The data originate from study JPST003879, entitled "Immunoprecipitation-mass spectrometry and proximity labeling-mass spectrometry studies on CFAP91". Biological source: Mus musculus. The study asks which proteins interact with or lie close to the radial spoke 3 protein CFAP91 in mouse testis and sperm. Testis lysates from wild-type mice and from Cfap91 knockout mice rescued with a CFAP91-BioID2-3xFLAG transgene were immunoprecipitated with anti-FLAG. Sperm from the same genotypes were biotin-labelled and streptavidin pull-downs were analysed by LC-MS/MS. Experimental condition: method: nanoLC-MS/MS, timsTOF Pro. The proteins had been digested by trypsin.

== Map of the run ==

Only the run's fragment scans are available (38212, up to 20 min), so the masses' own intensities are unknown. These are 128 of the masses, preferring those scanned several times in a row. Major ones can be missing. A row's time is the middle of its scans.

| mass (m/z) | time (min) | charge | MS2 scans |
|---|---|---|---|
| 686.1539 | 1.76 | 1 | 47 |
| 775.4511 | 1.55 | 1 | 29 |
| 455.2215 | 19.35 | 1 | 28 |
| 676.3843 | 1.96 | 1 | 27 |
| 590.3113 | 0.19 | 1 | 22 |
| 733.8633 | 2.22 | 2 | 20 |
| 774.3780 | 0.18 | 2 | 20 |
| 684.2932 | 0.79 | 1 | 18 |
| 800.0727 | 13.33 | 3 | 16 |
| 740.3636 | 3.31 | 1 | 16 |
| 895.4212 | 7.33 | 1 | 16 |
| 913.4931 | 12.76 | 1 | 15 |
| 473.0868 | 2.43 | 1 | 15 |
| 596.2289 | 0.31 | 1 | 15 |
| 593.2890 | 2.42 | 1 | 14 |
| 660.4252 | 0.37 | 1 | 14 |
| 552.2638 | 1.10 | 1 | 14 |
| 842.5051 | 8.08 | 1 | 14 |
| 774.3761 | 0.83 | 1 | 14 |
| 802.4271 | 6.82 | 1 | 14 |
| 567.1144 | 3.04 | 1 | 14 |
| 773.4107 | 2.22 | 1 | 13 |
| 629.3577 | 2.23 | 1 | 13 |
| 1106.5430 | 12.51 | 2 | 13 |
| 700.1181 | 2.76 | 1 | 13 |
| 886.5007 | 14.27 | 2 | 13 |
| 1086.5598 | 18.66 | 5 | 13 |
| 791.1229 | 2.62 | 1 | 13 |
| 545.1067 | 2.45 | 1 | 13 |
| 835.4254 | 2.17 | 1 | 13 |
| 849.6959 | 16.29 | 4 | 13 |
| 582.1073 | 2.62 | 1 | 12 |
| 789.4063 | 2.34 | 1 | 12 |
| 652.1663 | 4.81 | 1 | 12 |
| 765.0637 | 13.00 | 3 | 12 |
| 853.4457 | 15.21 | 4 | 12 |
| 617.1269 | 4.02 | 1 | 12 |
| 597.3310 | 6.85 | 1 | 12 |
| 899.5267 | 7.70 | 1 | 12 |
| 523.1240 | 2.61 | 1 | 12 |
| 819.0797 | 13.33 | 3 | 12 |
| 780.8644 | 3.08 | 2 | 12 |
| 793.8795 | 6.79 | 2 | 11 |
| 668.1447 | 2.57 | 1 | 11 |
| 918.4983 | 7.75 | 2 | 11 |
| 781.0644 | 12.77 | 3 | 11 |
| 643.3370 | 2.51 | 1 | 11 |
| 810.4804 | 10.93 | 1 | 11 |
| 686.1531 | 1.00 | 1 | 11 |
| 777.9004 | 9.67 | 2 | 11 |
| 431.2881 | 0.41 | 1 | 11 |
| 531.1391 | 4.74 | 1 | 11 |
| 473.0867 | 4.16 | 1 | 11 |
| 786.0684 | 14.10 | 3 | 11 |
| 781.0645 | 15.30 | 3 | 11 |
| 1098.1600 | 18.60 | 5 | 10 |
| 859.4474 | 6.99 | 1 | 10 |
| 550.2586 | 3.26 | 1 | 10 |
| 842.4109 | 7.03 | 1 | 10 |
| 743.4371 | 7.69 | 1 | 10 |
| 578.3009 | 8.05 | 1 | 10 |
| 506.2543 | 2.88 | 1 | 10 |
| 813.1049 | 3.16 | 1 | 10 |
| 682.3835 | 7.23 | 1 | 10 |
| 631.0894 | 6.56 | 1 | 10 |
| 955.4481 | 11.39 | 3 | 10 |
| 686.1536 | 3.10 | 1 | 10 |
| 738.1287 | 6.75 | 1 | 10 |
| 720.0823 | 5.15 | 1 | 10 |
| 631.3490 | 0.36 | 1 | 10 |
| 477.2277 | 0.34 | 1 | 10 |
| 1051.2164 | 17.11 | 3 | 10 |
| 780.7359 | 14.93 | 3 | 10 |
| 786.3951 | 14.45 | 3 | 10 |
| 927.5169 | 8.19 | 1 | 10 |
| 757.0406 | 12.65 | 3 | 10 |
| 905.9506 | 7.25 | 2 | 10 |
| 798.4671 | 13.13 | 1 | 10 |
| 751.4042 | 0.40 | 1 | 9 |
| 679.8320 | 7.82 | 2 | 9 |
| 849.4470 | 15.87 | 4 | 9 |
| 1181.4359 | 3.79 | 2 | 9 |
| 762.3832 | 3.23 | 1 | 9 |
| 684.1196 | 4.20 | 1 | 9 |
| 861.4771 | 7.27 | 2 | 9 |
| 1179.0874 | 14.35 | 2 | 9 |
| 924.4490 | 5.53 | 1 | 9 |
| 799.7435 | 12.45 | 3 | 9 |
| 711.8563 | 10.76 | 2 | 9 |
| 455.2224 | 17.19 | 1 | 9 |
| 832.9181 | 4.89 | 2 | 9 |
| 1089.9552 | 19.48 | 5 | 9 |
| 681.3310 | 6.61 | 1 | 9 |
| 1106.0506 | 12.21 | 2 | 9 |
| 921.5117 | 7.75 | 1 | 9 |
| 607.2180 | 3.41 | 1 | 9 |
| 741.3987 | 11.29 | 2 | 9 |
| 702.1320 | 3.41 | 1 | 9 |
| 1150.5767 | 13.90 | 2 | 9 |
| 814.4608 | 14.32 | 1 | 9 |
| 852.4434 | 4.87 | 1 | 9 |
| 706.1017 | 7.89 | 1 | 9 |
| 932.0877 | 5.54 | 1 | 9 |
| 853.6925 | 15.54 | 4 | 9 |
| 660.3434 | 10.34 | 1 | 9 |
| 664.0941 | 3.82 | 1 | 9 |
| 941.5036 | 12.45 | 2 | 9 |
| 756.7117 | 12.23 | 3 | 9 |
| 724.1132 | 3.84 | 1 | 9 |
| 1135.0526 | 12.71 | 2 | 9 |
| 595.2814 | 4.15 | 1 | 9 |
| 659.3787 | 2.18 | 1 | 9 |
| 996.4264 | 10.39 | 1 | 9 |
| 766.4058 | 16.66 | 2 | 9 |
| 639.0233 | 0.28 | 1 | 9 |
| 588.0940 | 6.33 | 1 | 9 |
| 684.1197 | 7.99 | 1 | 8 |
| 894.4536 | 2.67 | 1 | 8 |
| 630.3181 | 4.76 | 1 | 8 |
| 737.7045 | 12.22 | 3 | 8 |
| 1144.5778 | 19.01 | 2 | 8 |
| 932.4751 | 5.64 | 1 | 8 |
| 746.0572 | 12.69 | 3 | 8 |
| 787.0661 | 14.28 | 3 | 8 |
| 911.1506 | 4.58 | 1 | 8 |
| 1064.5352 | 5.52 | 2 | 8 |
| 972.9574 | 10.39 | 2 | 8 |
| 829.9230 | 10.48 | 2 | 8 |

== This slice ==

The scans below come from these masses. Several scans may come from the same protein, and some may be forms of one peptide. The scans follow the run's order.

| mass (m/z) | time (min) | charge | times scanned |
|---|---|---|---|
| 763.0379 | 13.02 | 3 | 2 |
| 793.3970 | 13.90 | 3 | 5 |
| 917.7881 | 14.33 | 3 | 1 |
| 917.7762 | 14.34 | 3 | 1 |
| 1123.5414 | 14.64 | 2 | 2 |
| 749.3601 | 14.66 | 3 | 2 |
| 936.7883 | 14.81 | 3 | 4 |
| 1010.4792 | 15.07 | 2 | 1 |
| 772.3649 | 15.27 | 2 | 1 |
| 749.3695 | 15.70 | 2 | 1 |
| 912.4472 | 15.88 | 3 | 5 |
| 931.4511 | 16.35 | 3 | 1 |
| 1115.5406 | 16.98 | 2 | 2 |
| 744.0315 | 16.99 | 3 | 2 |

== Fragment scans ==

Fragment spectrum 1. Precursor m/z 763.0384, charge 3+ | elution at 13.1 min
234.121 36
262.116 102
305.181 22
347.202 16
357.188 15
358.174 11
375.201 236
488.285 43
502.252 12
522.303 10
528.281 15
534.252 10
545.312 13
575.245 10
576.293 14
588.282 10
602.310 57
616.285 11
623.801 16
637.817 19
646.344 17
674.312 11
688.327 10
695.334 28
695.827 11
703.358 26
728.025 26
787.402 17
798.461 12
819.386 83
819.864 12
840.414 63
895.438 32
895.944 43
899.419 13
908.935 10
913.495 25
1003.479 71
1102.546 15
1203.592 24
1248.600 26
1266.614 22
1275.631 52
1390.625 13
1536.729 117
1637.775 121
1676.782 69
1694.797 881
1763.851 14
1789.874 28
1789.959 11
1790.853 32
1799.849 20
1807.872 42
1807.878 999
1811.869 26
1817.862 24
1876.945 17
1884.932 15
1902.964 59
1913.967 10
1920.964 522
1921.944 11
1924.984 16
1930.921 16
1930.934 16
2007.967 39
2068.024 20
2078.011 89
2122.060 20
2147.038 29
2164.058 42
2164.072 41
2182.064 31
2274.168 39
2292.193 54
Marked peaks:
y_3+ +GTK	305.181
y_5+ +VD(cam)	576.293
y_16+	1799.849
b_2+ +NF	262.116
b_3+ +I	375.201
b_4+ +I	488.285
b_5+ +G	545.312
b_6+ +T	646.344
y_18-H2O+	2007.967
b_3-H2O+	357.188
b_3-NH3+	358.174
b_5-NH3+	528.281
b_15-NH3+	1694.797
a_2+	234.121
a_3+	347.202
Match: NFIIGTFDATVYHMTVD(cam)GTK, doubtful / NFIIGTFDATVYH(cam)MTVDGTK, doubtful / NFIIGTFDATVYHM(cam)TVDGTK, doubtful
The peaks do not settle the modification site.
Source protein: Cilia- and flagella-associated protein 251 (Cfap251, E9Q743), if the peptide is right

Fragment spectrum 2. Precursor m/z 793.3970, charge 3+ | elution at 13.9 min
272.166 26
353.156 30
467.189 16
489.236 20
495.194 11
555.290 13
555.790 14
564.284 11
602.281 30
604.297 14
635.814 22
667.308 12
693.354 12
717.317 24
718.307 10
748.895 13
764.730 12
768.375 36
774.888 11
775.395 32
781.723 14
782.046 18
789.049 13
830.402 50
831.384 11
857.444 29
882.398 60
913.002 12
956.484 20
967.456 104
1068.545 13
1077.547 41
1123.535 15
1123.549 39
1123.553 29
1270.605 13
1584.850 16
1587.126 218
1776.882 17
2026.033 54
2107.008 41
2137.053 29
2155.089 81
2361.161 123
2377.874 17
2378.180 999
Marked peaks:
y_2+ +PR	272.166
y_5+ +SNE	602.281
y_6+ +D	717.317
y_7+ +L	830.402
y_8+ +H	967.456
y_10+ +GV	1123.549
y_11+ +F	1270.605
y_11++	635.814
y_13++ +LL	748.895
y_16++ +IQS	913.002
y_17++ +S	956.484
y_18+ +N	2026.033
y_19++ +Q	1077.547
b_3+ +SHQ	353.156
b_6+ +NSI	667.308
b_8+ +QS	882.398
b_14++	774.888
b_16+ +LD	1776.882
b_19+ +SNE	2107.008
y_19-NH3+	2137.053
y_19-H2O++	1068.545
b_9-H2O++	489.236
parent+	2378.180
Match: SHQNSIQSLLFGVHLDSNEPR, confident
Source protein: Cilia- and flagella-associated protein 251 (Cfap251, E9Q743)

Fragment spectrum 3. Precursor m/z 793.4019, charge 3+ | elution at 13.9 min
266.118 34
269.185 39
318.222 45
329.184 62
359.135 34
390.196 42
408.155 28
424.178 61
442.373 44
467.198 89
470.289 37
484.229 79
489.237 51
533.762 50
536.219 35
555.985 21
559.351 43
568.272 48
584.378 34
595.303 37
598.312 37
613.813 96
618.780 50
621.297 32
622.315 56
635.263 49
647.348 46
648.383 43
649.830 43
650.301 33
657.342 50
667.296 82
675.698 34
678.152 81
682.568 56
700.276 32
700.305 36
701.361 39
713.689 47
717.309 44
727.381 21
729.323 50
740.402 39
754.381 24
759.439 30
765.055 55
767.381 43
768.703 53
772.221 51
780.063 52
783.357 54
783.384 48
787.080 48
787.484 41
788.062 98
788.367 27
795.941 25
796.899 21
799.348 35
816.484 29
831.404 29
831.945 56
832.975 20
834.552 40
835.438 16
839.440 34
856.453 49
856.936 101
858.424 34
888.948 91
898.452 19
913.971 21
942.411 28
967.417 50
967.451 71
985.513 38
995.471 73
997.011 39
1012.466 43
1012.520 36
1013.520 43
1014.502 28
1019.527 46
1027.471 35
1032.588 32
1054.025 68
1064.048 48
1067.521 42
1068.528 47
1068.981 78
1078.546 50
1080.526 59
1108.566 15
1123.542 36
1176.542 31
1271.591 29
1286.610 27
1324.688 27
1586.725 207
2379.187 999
Same precursor as scan 2 and at about the same time. Recurring here: that scan's y_6+, y_8+ and y_10+.
Marked peaks:
y_6+	717.309
y_8+ +HL	967.451
y_8++	484.229
y_9++ +V	533.762
y_10+ +G	1123.542
y_18++	1013.520
b_4+	467.198
b_9+	995.471
b_10+ +L	1108.566
b_16++	888.948
y_6-NH3+	700.276
y_19-H2O++	1068.528
b_5-H2O+	536.219
b_9-H2O++	489.237
Match: SHQNSIQSLLFGVHLDSNEPR, confident
Source protein: Cilia- and flagella-associated protein 251 (Cfap251, E9Q743)

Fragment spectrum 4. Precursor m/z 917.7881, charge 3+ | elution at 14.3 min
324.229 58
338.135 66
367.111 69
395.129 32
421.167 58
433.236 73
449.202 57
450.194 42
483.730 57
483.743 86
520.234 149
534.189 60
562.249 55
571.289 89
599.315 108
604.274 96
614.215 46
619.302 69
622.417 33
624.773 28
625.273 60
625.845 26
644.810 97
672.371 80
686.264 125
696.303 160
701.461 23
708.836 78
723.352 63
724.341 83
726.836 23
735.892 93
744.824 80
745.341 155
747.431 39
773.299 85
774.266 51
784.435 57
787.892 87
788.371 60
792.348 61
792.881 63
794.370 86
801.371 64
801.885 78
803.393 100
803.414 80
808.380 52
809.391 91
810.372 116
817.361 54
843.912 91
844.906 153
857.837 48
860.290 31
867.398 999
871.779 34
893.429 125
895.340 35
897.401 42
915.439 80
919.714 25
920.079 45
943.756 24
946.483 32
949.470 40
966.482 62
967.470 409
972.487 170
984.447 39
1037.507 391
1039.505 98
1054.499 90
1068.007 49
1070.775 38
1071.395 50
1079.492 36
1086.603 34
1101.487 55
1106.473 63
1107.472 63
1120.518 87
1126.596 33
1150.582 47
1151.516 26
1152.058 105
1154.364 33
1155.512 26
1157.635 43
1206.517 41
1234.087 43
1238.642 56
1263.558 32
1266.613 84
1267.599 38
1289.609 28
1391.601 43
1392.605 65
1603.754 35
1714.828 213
Marked peaks:
y_6+	723.352
y_7+ +S	810.372
y_8+ +G	867.398
y_9+ +V	966.482
y_9++	483.743
y_10+ +A	1037.507
y_11+ +I	1150.582
y_21++	1152.058
b_4+	449.202
b_5+ +A	520.234
b_6+ +V	619.302
b_11+	1263.558
b_12+ +Q	1391.601
b_12++	696.303
b_13++ +P	744.824
b_14++ +L	801.371
b_15+ +I	1714.828
b_16++ +A	893.429
y_14-H2O++	735.892
int PLI	324.229
int PYQPL	599.315
b_12+ 13C	1392.605
Match: DAVYAVSC(cam)HPYQPLIAVGSVC(cam)GM(ox)IK, fairly confident
Source protein: Cilia- and flagella-associated protein 251 (Cfap251, E9Q743)

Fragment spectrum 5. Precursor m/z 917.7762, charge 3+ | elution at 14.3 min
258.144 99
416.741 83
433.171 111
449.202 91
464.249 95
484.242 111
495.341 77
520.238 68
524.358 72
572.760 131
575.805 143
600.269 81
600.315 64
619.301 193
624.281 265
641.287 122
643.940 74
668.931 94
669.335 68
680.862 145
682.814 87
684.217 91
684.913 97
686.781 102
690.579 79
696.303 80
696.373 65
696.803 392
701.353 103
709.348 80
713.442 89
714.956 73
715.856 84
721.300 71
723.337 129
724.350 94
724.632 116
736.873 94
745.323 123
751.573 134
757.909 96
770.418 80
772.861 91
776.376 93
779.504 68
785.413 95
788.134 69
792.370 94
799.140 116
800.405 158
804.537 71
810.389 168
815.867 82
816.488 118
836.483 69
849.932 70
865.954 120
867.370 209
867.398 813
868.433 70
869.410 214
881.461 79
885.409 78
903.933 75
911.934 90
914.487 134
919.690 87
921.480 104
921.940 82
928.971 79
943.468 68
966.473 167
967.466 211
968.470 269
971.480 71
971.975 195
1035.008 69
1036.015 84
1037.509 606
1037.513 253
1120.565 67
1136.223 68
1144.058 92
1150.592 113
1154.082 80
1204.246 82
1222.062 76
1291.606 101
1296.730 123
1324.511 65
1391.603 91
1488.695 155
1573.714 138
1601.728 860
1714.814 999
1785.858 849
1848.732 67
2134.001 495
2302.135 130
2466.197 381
Same precursor as scan 4 and at about the same time. The peaks in common include that scan's b_12+, b_12++, b_15+, y_7+, y_8+, y_9+, y_10+ and y_11+.
Marked peaks:
y_4+	464.249
y_5+ +C(cam)	624.281
y_7+ +SV	810.389
y_8+ +G	867.398
y_9+ +V	966.473
y_10+ +A	1037.513
y_11+ +I	1150.592
y_11++	575.805
y_13++ +PL	680.862
y_22+	2466.197
b_4+	449.202
b_5+ +A	520.238
b_6+ +V	619.301
b_12+	1391.603
b_12++	696.303
b_14+ +PL	1601.728
b_15+ +I	1714.814
b_16+ +A	1785.858
b_18++ +VG	971.480
y_7-H2O+	792.370
y_13-CH4SO+	1296.730
y_16-H2O++	865.954
a_3+	258.144
Match: DAVYAVSC(cam)HPYQPLIAVGSVC(cam)GM(ox)IK, confident
Source protein: Cilia- and flagella-associated protein 251 (Cfap251, E9Q743)

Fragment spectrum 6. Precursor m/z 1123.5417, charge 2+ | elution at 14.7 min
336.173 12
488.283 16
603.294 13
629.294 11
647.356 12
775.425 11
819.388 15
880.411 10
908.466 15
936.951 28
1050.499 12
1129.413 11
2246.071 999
Marked peaks:
b_4+	488.283
b_8+	908.466
b_19++	1050.499
y_6-NH3+	603.294
b_7-H2O+	775.425
parent+	2246.071
Match: NFIIGTFDATVYHM(ox)TVDGTK, tentative
Source protein: Cilia- and flagella-associated protein 251 (Cfap251, E9Q743), if the peptide is right

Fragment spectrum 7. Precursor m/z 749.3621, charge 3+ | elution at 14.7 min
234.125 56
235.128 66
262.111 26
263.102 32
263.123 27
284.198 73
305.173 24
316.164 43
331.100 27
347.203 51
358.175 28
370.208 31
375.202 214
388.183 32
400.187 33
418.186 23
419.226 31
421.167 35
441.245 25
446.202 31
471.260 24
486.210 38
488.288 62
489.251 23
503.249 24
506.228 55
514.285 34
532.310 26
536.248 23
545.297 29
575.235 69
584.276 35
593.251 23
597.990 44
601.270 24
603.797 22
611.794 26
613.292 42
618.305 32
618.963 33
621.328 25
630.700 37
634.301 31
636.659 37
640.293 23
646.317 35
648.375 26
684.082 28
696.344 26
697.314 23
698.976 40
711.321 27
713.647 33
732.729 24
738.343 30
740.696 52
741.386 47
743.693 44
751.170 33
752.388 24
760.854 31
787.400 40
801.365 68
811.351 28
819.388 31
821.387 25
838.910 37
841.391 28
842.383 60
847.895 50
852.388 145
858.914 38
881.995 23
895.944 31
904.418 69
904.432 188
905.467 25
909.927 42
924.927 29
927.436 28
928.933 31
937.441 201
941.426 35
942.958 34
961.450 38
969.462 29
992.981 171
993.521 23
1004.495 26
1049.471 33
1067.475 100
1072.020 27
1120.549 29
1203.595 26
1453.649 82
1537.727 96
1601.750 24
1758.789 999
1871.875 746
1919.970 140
Marked peaks:
y_8+	904.418
y_9+ +Y	1067.475
y_11++ +TV	634.301
y_13+ +DA	1453.649
y_16+ +GTF	1758.789
y_17+ +I	1871.875
y_18++ +I	992.981
b_3+ +NFI	375.202
b_4+ +I	488.288
y_9-H2O+	1049.471
y_11-CH4SO+	1203.595
y_15-H2O++	842.383
y_17-H2O++	927.436
b_3-NH3+	358.175
b_4-NH3+	471.260
a_2+	234.125
a_3+	347.203
parent-NH3+++	743.693
int FD	263.102
int IIG	284.198
int IGTF	419.226
int GTFD	421.167
Match: NFIIGTFDATVYHM(ox)TVDGTK, fairly confident
Source protein: Cilia- and flagella-associated protein 251 (Cfap251, E9Q743)

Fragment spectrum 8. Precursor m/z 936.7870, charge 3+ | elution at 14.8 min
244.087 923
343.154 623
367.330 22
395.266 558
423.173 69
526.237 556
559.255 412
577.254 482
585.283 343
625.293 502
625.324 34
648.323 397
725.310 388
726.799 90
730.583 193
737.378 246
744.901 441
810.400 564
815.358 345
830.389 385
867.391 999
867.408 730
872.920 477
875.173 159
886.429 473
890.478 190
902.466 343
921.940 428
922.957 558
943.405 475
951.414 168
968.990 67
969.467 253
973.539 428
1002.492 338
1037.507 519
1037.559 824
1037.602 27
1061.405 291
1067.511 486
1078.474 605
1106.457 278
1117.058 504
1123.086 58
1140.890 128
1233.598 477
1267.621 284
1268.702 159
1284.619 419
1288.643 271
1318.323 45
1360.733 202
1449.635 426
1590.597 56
Marked peaks:
y_7+	810.400
y_8+ +G	867.408
y_10+ +AV	1037.507
y_13+ +PLI	1360.733
y_14++ +Q	744.901
y_22++	1233.598
b_5+	577.254
b_15++	886.429
b_16++ +A	921.940
b_5-H2O+	559.255
int PLIA	395.266
int HPYQ	526.237
Match: (cam)-DAVYAVSC(cam)HPYQPLIAVGSVC(cam)GM(ox)IK, doubtful
Source protein: Cilia- and flagella-associated protein 251 (Cfap251, E9Q743), if the peptide is right

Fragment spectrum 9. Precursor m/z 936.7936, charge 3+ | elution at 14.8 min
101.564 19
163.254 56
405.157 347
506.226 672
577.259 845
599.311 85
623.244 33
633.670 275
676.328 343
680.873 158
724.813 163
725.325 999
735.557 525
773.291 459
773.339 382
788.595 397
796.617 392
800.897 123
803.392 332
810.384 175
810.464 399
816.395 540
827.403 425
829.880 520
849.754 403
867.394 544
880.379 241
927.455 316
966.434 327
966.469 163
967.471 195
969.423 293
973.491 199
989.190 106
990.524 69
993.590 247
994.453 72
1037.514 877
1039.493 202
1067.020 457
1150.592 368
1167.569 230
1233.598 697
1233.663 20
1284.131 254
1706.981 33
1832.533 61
Marked peaks:
y_7+	810.384
y_8+ +G	867.394
y_9+ +V	966.469
y_10+ +A	1037.514
y_11+ +I	1150.592
y_13++ +PL	680.873
y_19++	1067.020
y_22++ +YAV	1233.598
b_4+	506.226
b_5+ +A	577.259
b_6+ +V	676.328
b_12++	724.813
b_13++ +P	773.339
b_14++ +L	829.880
y_9+ 13C	967.471
Match: (cam)-DAVYAVSC(cam)HPYQPLIAVGSVC(cam)GM(ox)IK, doubtful
Source protein: Cilia- and flagella-associated protein 251 (Cfap251, E9Q743), if the peptide is right

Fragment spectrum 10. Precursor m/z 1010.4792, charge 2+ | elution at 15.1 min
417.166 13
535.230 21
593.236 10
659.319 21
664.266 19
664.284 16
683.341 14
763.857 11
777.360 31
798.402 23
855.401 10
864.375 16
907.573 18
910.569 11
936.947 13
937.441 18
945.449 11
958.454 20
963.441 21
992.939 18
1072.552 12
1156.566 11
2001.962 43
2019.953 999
Marked peaks:
y_7+	958.454
y_9+ +VV	1156.566
y_14++	855.401
y_15++ +Y	936.947
b_5+	664.266
b_6+ +L	777.360
b_7+ +S	864.375
b_8+ +V	963.441
b_15++	937.441
b_8-H2O+	945.449
parent+	2019.953
Match: FYDHTLSVVNWYSNFK, fairly confident
Source protein: Cilia- and flagella-associated protein 251 (Cfap251, E9Q743)

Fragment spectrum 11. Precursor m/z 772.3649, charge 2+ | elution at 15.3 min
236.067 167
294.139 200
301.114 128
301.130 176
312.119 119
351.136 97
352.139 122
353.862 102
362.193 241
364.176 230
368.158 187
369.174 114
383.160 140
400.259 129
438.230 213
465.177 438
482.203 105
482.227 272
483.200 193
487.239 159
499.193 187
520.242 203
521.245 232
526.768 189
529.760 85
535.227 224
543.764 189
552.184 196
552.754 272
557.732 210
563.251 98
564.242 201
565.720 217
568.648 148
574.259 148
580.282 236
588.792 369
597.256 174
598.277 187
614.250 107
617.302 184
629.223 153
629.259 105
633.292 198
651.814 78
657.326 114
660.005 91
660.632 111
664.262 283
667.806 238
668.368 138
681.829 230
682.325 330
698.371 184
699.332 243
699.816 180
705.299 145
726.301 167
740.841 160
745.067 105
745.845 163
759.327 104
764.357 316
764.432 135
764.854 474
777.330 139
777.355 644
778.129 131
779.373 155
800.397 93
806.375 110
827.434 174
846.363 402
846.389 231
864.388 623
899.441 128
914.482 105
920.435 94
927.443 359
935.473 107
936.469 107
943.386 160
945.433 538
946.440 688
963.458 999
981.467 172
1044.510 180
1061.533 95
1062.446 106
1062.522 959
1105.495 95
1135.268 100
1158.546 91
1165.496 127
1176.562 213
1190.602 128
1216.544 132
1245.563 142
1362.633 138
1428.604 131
Against scan 10, the neutral mass is about 476.23 Da lighter. Recurring here: scan 10's b_5+, b_6+, b_7+ and b_8+.
Marked peaks:
y_2+ +WY	368.158
y_3+ +N	482.203
y_10++	617.302
b_5+	664.262
b_6+ +L	777.355
b_7+ +S	864.388
b_8+ +V	963.458
b_8++	482.227
b_9+ +V	1062.522
b_10+ +N	1176.562
b_10++	588.792
b_11+ +W	1362.633
b_11++	681.829
y_3-NH3+	465.177
y_4-NH3+	564.242
y_10-NH3+	1216.544
b_7-H2O+	846.389
b_8-H2O+	945.433
b_9-H2O+	1044.510
b_10-H2O+	1158.546
b_10-NH3++	580.282
b_11++ 13C	682.325
Match: FYDHTLSVVNWY, confident
Source protein: Cilia- and flagella-associated protein 251 (Cfap251, E9Q743)

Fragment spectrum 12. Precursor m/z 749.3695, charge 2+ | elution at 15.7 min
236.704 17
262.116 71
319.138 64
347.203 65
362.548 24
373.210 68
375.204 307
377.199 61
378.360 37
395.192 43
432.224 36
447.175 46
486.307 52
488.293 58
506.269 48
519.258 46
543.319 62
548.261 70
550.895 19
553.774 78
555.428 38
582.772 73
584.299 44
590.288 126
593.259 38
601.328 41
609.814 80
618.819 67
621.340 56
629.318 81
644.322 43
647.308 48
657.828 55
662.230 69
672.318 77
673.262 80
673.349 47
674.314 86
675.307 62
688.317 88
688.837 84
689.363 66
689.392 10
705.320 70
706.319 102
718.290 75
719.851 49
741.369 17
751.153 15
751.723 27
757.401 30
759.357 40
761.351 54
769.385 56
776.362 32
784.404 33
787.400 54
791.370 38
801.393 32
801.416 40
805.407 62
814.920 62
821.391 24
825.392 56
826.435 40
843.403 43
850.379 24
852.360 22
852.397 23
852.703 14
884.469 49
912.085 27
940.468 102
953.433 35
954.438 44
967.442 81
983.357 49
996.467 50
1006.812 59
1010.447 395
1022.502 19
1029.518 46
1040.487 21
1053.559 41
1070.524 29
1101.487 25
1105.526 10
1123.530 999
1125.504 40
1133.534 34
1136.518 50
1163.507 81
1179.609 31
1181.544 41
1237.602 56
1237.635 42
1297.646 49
Compared with scan 7, the neutral mass is about 748.34 Da lighter. The peaks in common include scan 7's b_3+ and b_4+. Moved by the same mass, divided by the ion's charge: that scan's y_9+ to 319.138 (y_2+ here), y_13+ to 705.320 (y_6+ here), y_16+ to 1010.447 (y_9+ here), y_17+ to 1123.530 (y_10+ here), y_18++ to 618.819 (y_11++ here).
Marked peaks:
y_2+ +YH	319.138
y_4+ +TV	519.258
y_5+ +A	590.288
y_6+ +D	705.320
y_7+ +F	852.397
y_8+ +T	953.433
y_9+ +G	1010.447
y_10+ +I	1123.530
y_11++ +I	618.819
b_2+ +NF	262.116
b_3+ +I	375.204
b_4+ +I	488.293
b_11+	1179.609
y_10-H2O+	1105.526
y_11-H2O++	609.814
b_6-NH3+	629.318
a_3+	347.203
Match: NFIIGTFDATVYH, confident
Source protein: Cilia- and flagella-associated protein 251 (Cfap251, E9Q743)

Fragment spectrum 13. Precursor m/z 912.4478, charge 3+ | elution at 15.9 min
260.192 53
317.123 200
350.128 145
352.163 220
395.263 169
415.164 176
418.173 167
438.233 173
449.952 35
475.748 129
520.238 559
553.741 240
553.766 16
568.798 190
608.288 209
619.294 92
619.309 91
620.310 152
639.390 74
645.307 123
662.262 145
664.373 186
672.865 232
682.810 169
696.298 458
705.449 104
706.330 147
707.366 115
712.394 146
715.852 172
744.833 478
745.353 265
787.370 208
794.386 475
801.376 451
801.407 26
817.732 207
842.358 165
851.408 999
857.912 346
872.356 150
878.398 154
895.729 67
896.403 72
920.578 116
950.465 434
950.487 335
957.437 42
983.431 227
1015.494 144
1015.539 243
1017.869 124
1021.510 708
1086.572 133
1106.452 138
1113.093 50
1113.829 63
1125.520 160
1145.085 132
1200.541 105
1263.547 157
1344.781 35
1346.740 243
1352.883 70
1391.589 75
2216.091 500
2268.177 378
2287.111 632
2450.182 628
Against scan 5, this peptide measures about 15.99 Da lighter. Recurring here: scan 5's b_5+, b_6+, b_12+ and b_12++. Moved by the same mass: that scan's y_5+ to 608.288, y_7+ to 794.386, y_8+ to 851.408, y_9+ to 950.487, y_10+ to 1021.510.
Marked peaks:
y_2+ +IK	260.192
y_5+ +C(cam)GM	608.288
y_6+ +V	707.366
y_7+ +S	794.386
y_8+ +G	851.408
y_9+ +V	950.487
y_9++	475.748
y_10+ +A	1021.510
y_13++ +PLI	672.865
y_18++	1015.494
y_20+ +VS	2216.091
y_21+ +A	2287.111
y_22+ +Y	2450.182
b_5+	520.238
b_6+ +V	619.309
b_7+ +S	706.330
b_11+	1263.547
b_12+ +Q	1391.589
b_12++	696.298
b_13++ +P	744.833
b_14++ +L	801.376
b_15++ +I	857.912
int PLIA	395.263
int AVSC(cam)	418.173
Match: DAVYAVSC(cam)HPYQPLIAVGSVC(cam)GMIK, confident
Source protein: Cilia- and flagella-associated protein 251 (Cfap251, E9Q743)

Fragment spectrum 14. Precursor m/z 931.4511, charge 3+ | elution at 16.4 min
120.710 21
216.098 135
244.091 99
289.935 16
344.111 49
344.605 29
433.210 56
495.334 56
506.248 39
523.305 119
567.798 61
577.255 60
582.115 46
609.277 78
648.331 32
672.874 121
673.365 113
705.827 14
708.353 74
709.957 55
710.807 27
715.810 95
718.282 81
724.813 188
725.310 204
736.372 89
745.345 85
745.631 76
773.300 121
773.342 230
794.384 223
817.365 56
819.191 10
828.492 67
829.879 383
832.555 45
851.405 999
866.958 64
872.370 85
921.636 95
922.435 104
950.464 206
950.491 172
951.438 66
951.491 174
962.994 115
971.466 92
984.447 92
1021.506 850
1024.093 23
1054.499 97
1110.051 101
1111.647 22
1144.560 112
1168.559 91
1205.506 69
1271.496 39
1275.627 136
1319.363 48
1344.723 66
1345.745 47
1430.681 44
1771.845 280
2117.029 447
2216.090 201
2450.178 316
Marked peaks:
y_7+	794.384
y_8+ +G	851.405
y_9+ +V	950.491
y_10+ +A	1021.506
y_11++ +I	567.798
y_13+ +PL	1344.723
y_13++	672.874
y_16++ +PYQ	866.958
y_19+ +SC(cam)H	2117.029
y_20+ +V	2216.090
y_22+ +YA	2450.178
b_2+ +D(cam)A	244.091
b_5+ +VYA	577.255
b_12++	724.813
b_13++ +P	773.342
b_14++ +L	829.879
b_15+ +I	1771.845
b_17++ +AV	971.466
b_7-H2O+	745.345
b_12-H2O++	715.810
a_2+	216.098
b_12++ 13C	725.310
y_9+ 13C	951.491
Match: D(cam)AVYAVSC(cam)HPYQPLIAVGSVC(cam)GMIK, doubtful / (cam)-DAVYAVSC(cam)HPYQPLIAVGSVC(cam)GMIK, doubtful
The peaks do not settle the modification site.
Source protein: Cilia- and flagella-associated protein 251 (Cfap251, E9Q743), if the peptide is right

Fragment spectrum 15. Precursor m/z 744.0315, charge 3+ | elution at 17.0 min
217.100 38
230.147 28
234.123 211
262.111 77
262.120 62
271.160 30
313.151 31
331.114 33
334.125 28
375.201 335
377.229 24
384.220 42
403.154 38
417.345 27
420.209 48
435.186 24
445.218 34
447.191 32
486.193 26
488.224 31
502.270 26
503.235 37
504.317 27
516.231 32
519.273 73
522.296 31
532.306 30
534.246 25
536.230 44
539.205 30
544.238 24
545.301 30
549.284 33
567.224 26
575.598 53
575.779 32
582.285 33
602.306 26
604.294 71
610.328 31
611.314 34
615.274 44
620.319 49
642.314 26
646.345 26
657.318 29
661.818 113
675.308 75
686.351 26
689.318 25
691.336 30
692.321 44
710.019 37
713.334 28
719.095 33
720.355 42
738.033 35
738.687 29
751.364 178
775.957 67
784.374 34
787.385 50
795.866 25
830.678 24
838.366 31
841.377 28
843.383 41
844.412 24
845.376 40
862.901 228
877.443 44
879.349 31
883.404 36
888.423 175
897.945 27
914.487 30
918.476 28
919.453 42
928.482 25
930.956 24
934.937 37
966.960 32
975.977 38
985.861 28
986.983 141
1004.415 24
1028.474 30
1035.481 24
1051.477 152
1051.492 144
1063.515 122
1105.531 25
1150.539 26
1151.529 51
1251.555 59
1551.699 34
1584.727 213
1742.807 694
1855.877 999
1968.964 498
Compared with scan 7, this peptide measures about 15.99 Da lighter. Recurring here: scan 7's b_3+. Moved by the same mass: scan 7's y_8+ to 888.423, y_9+ to 1051.492, y_16+ to 1742.807, y_17+ to 1855.877.
Marked peaks:
y_4+	420.209
y_5+ +V	519.273
y_6+ +T	620.319
y_7+ +M	751.364
y_8+ +H	888.423
y_9+ +Y	1051.492
y_10+ +V	1150.539
y_10++	575.779
y_12++ +AT	661.818
y_14+ +FD	1584.727
y_15++ +T	843.383
y_16+ +G	1742.807
y_17+ +I	1855.877
y_18+ +I	1968.964
b_2+ +NF	262.120
b_3+ +I	375.201
b_5+ +IG	545.301
b_6+ +T	646.345
y_2-H2O+	230.147
y_6-H2O+	602.306
y_14-NH3++	784.374
y_16-H2O++	862.901
y_17-H2O++	919.453
y_18-H2O++	975.977
b_10-NH3+	1063.515
a_2+	234.123
parent-H2O+++	738.033
int TFDA	435.186
int MTVD	447.191
Match: NFIIGTFDATVYHMTVDGTK, confident
Source protein: Cilia- and flagella-associated protein 251 (Cfap251, E9Q743)

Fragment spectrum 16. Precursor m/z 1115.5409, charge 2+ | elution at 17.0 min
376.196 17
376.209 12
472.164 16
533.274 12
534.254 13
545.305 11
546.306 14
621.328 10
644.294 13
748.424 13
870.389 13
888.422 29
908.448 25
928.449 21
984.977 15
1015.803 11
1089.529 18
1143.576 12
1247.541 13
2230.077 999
Marked peaks:
y_8+	888.422
y_17++	928.449
y_18++ +I	984.977
b_5+	545.305
b_8+ +TFD	908.448
parent+	2230.077
Match: NFIIGTFDATVYHMTVDGTK, fairly confident
Source protein: Cilia- and flagella-associated protein 251 (Cfap251, E9Q743)

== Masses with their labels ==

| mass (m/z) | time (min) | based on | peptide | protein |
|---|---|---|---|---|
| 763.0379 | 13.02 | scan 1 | NFIIGTFDATVYHMTVD(cam)GTK (only a guess) | Cfap251, if the peptide is right |
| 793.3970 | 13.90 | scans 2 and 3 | SHQNSIQSLLFGVHLDSNEPR | Cfap251 |
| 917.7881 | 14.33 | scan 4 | DAVYAVSC(cam)HPYQPLIAVGSVC(cam)GM(ox)IK | Cfap251 |
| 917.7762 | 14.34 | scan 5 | DAVYAVSC(cam)HPYQPLIAVGSVC(cam)GM(ox)IK | Cfap251 |
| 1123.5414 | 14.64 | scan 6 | NFIIGTFDATVYHM(ox)TVDGTK (uncertain) | Cfap251, if the peptide is right |
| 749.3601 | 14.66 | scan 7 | NFIIGTFDATVYHM(ox)TVDGTK | Cfap251 |
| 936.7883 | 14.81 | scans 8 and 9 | (cam)-DAVYAVSC(cam)HPYQPLIAVGSVC(cam)GM(ox)IK (only a guess) | Cfap251, if the peptide is right |
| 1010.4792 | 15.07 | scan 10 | FYDHTLSVVNWYSNFK | Cfap251 |
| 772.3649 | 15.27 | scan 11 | FYDHTLSVVNWY | Cfap251 |
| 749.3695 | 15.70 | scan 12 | NFIIGTFDATVYH | Cfap251 |
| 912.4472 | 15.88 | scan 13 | DAVYAVSC(cam)HPYQPLIAVGSVC(cam)GMIK | Cfap251 |
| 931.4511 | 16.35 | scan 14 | D(cam)AVYAVSC(cam)HPYQPLIAVGSVC(cam)GMIK (only a guess) | Cfap251, if the peptide is right |
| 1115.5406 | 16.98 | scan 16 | NFIIGTFDATVYHMTVDGTK | Cfap251 |
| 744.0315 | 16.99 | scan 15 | NFIIGTFDATVYHMTVDGTK | Cfap251 |

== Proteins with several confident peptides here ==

- Scans 2, 3, 4, 5, 7, 10, 11, 12, 13, 15 and 16: 6 peptides of Cilia- and flagella-associated protein 251 (Cfap251, E9Q743). These scans cover residues 675-690, 728-747, 757-781 and 889-909 of its 1299 residues. Scans 1, 6, 8, 9 and 14 may belong here too.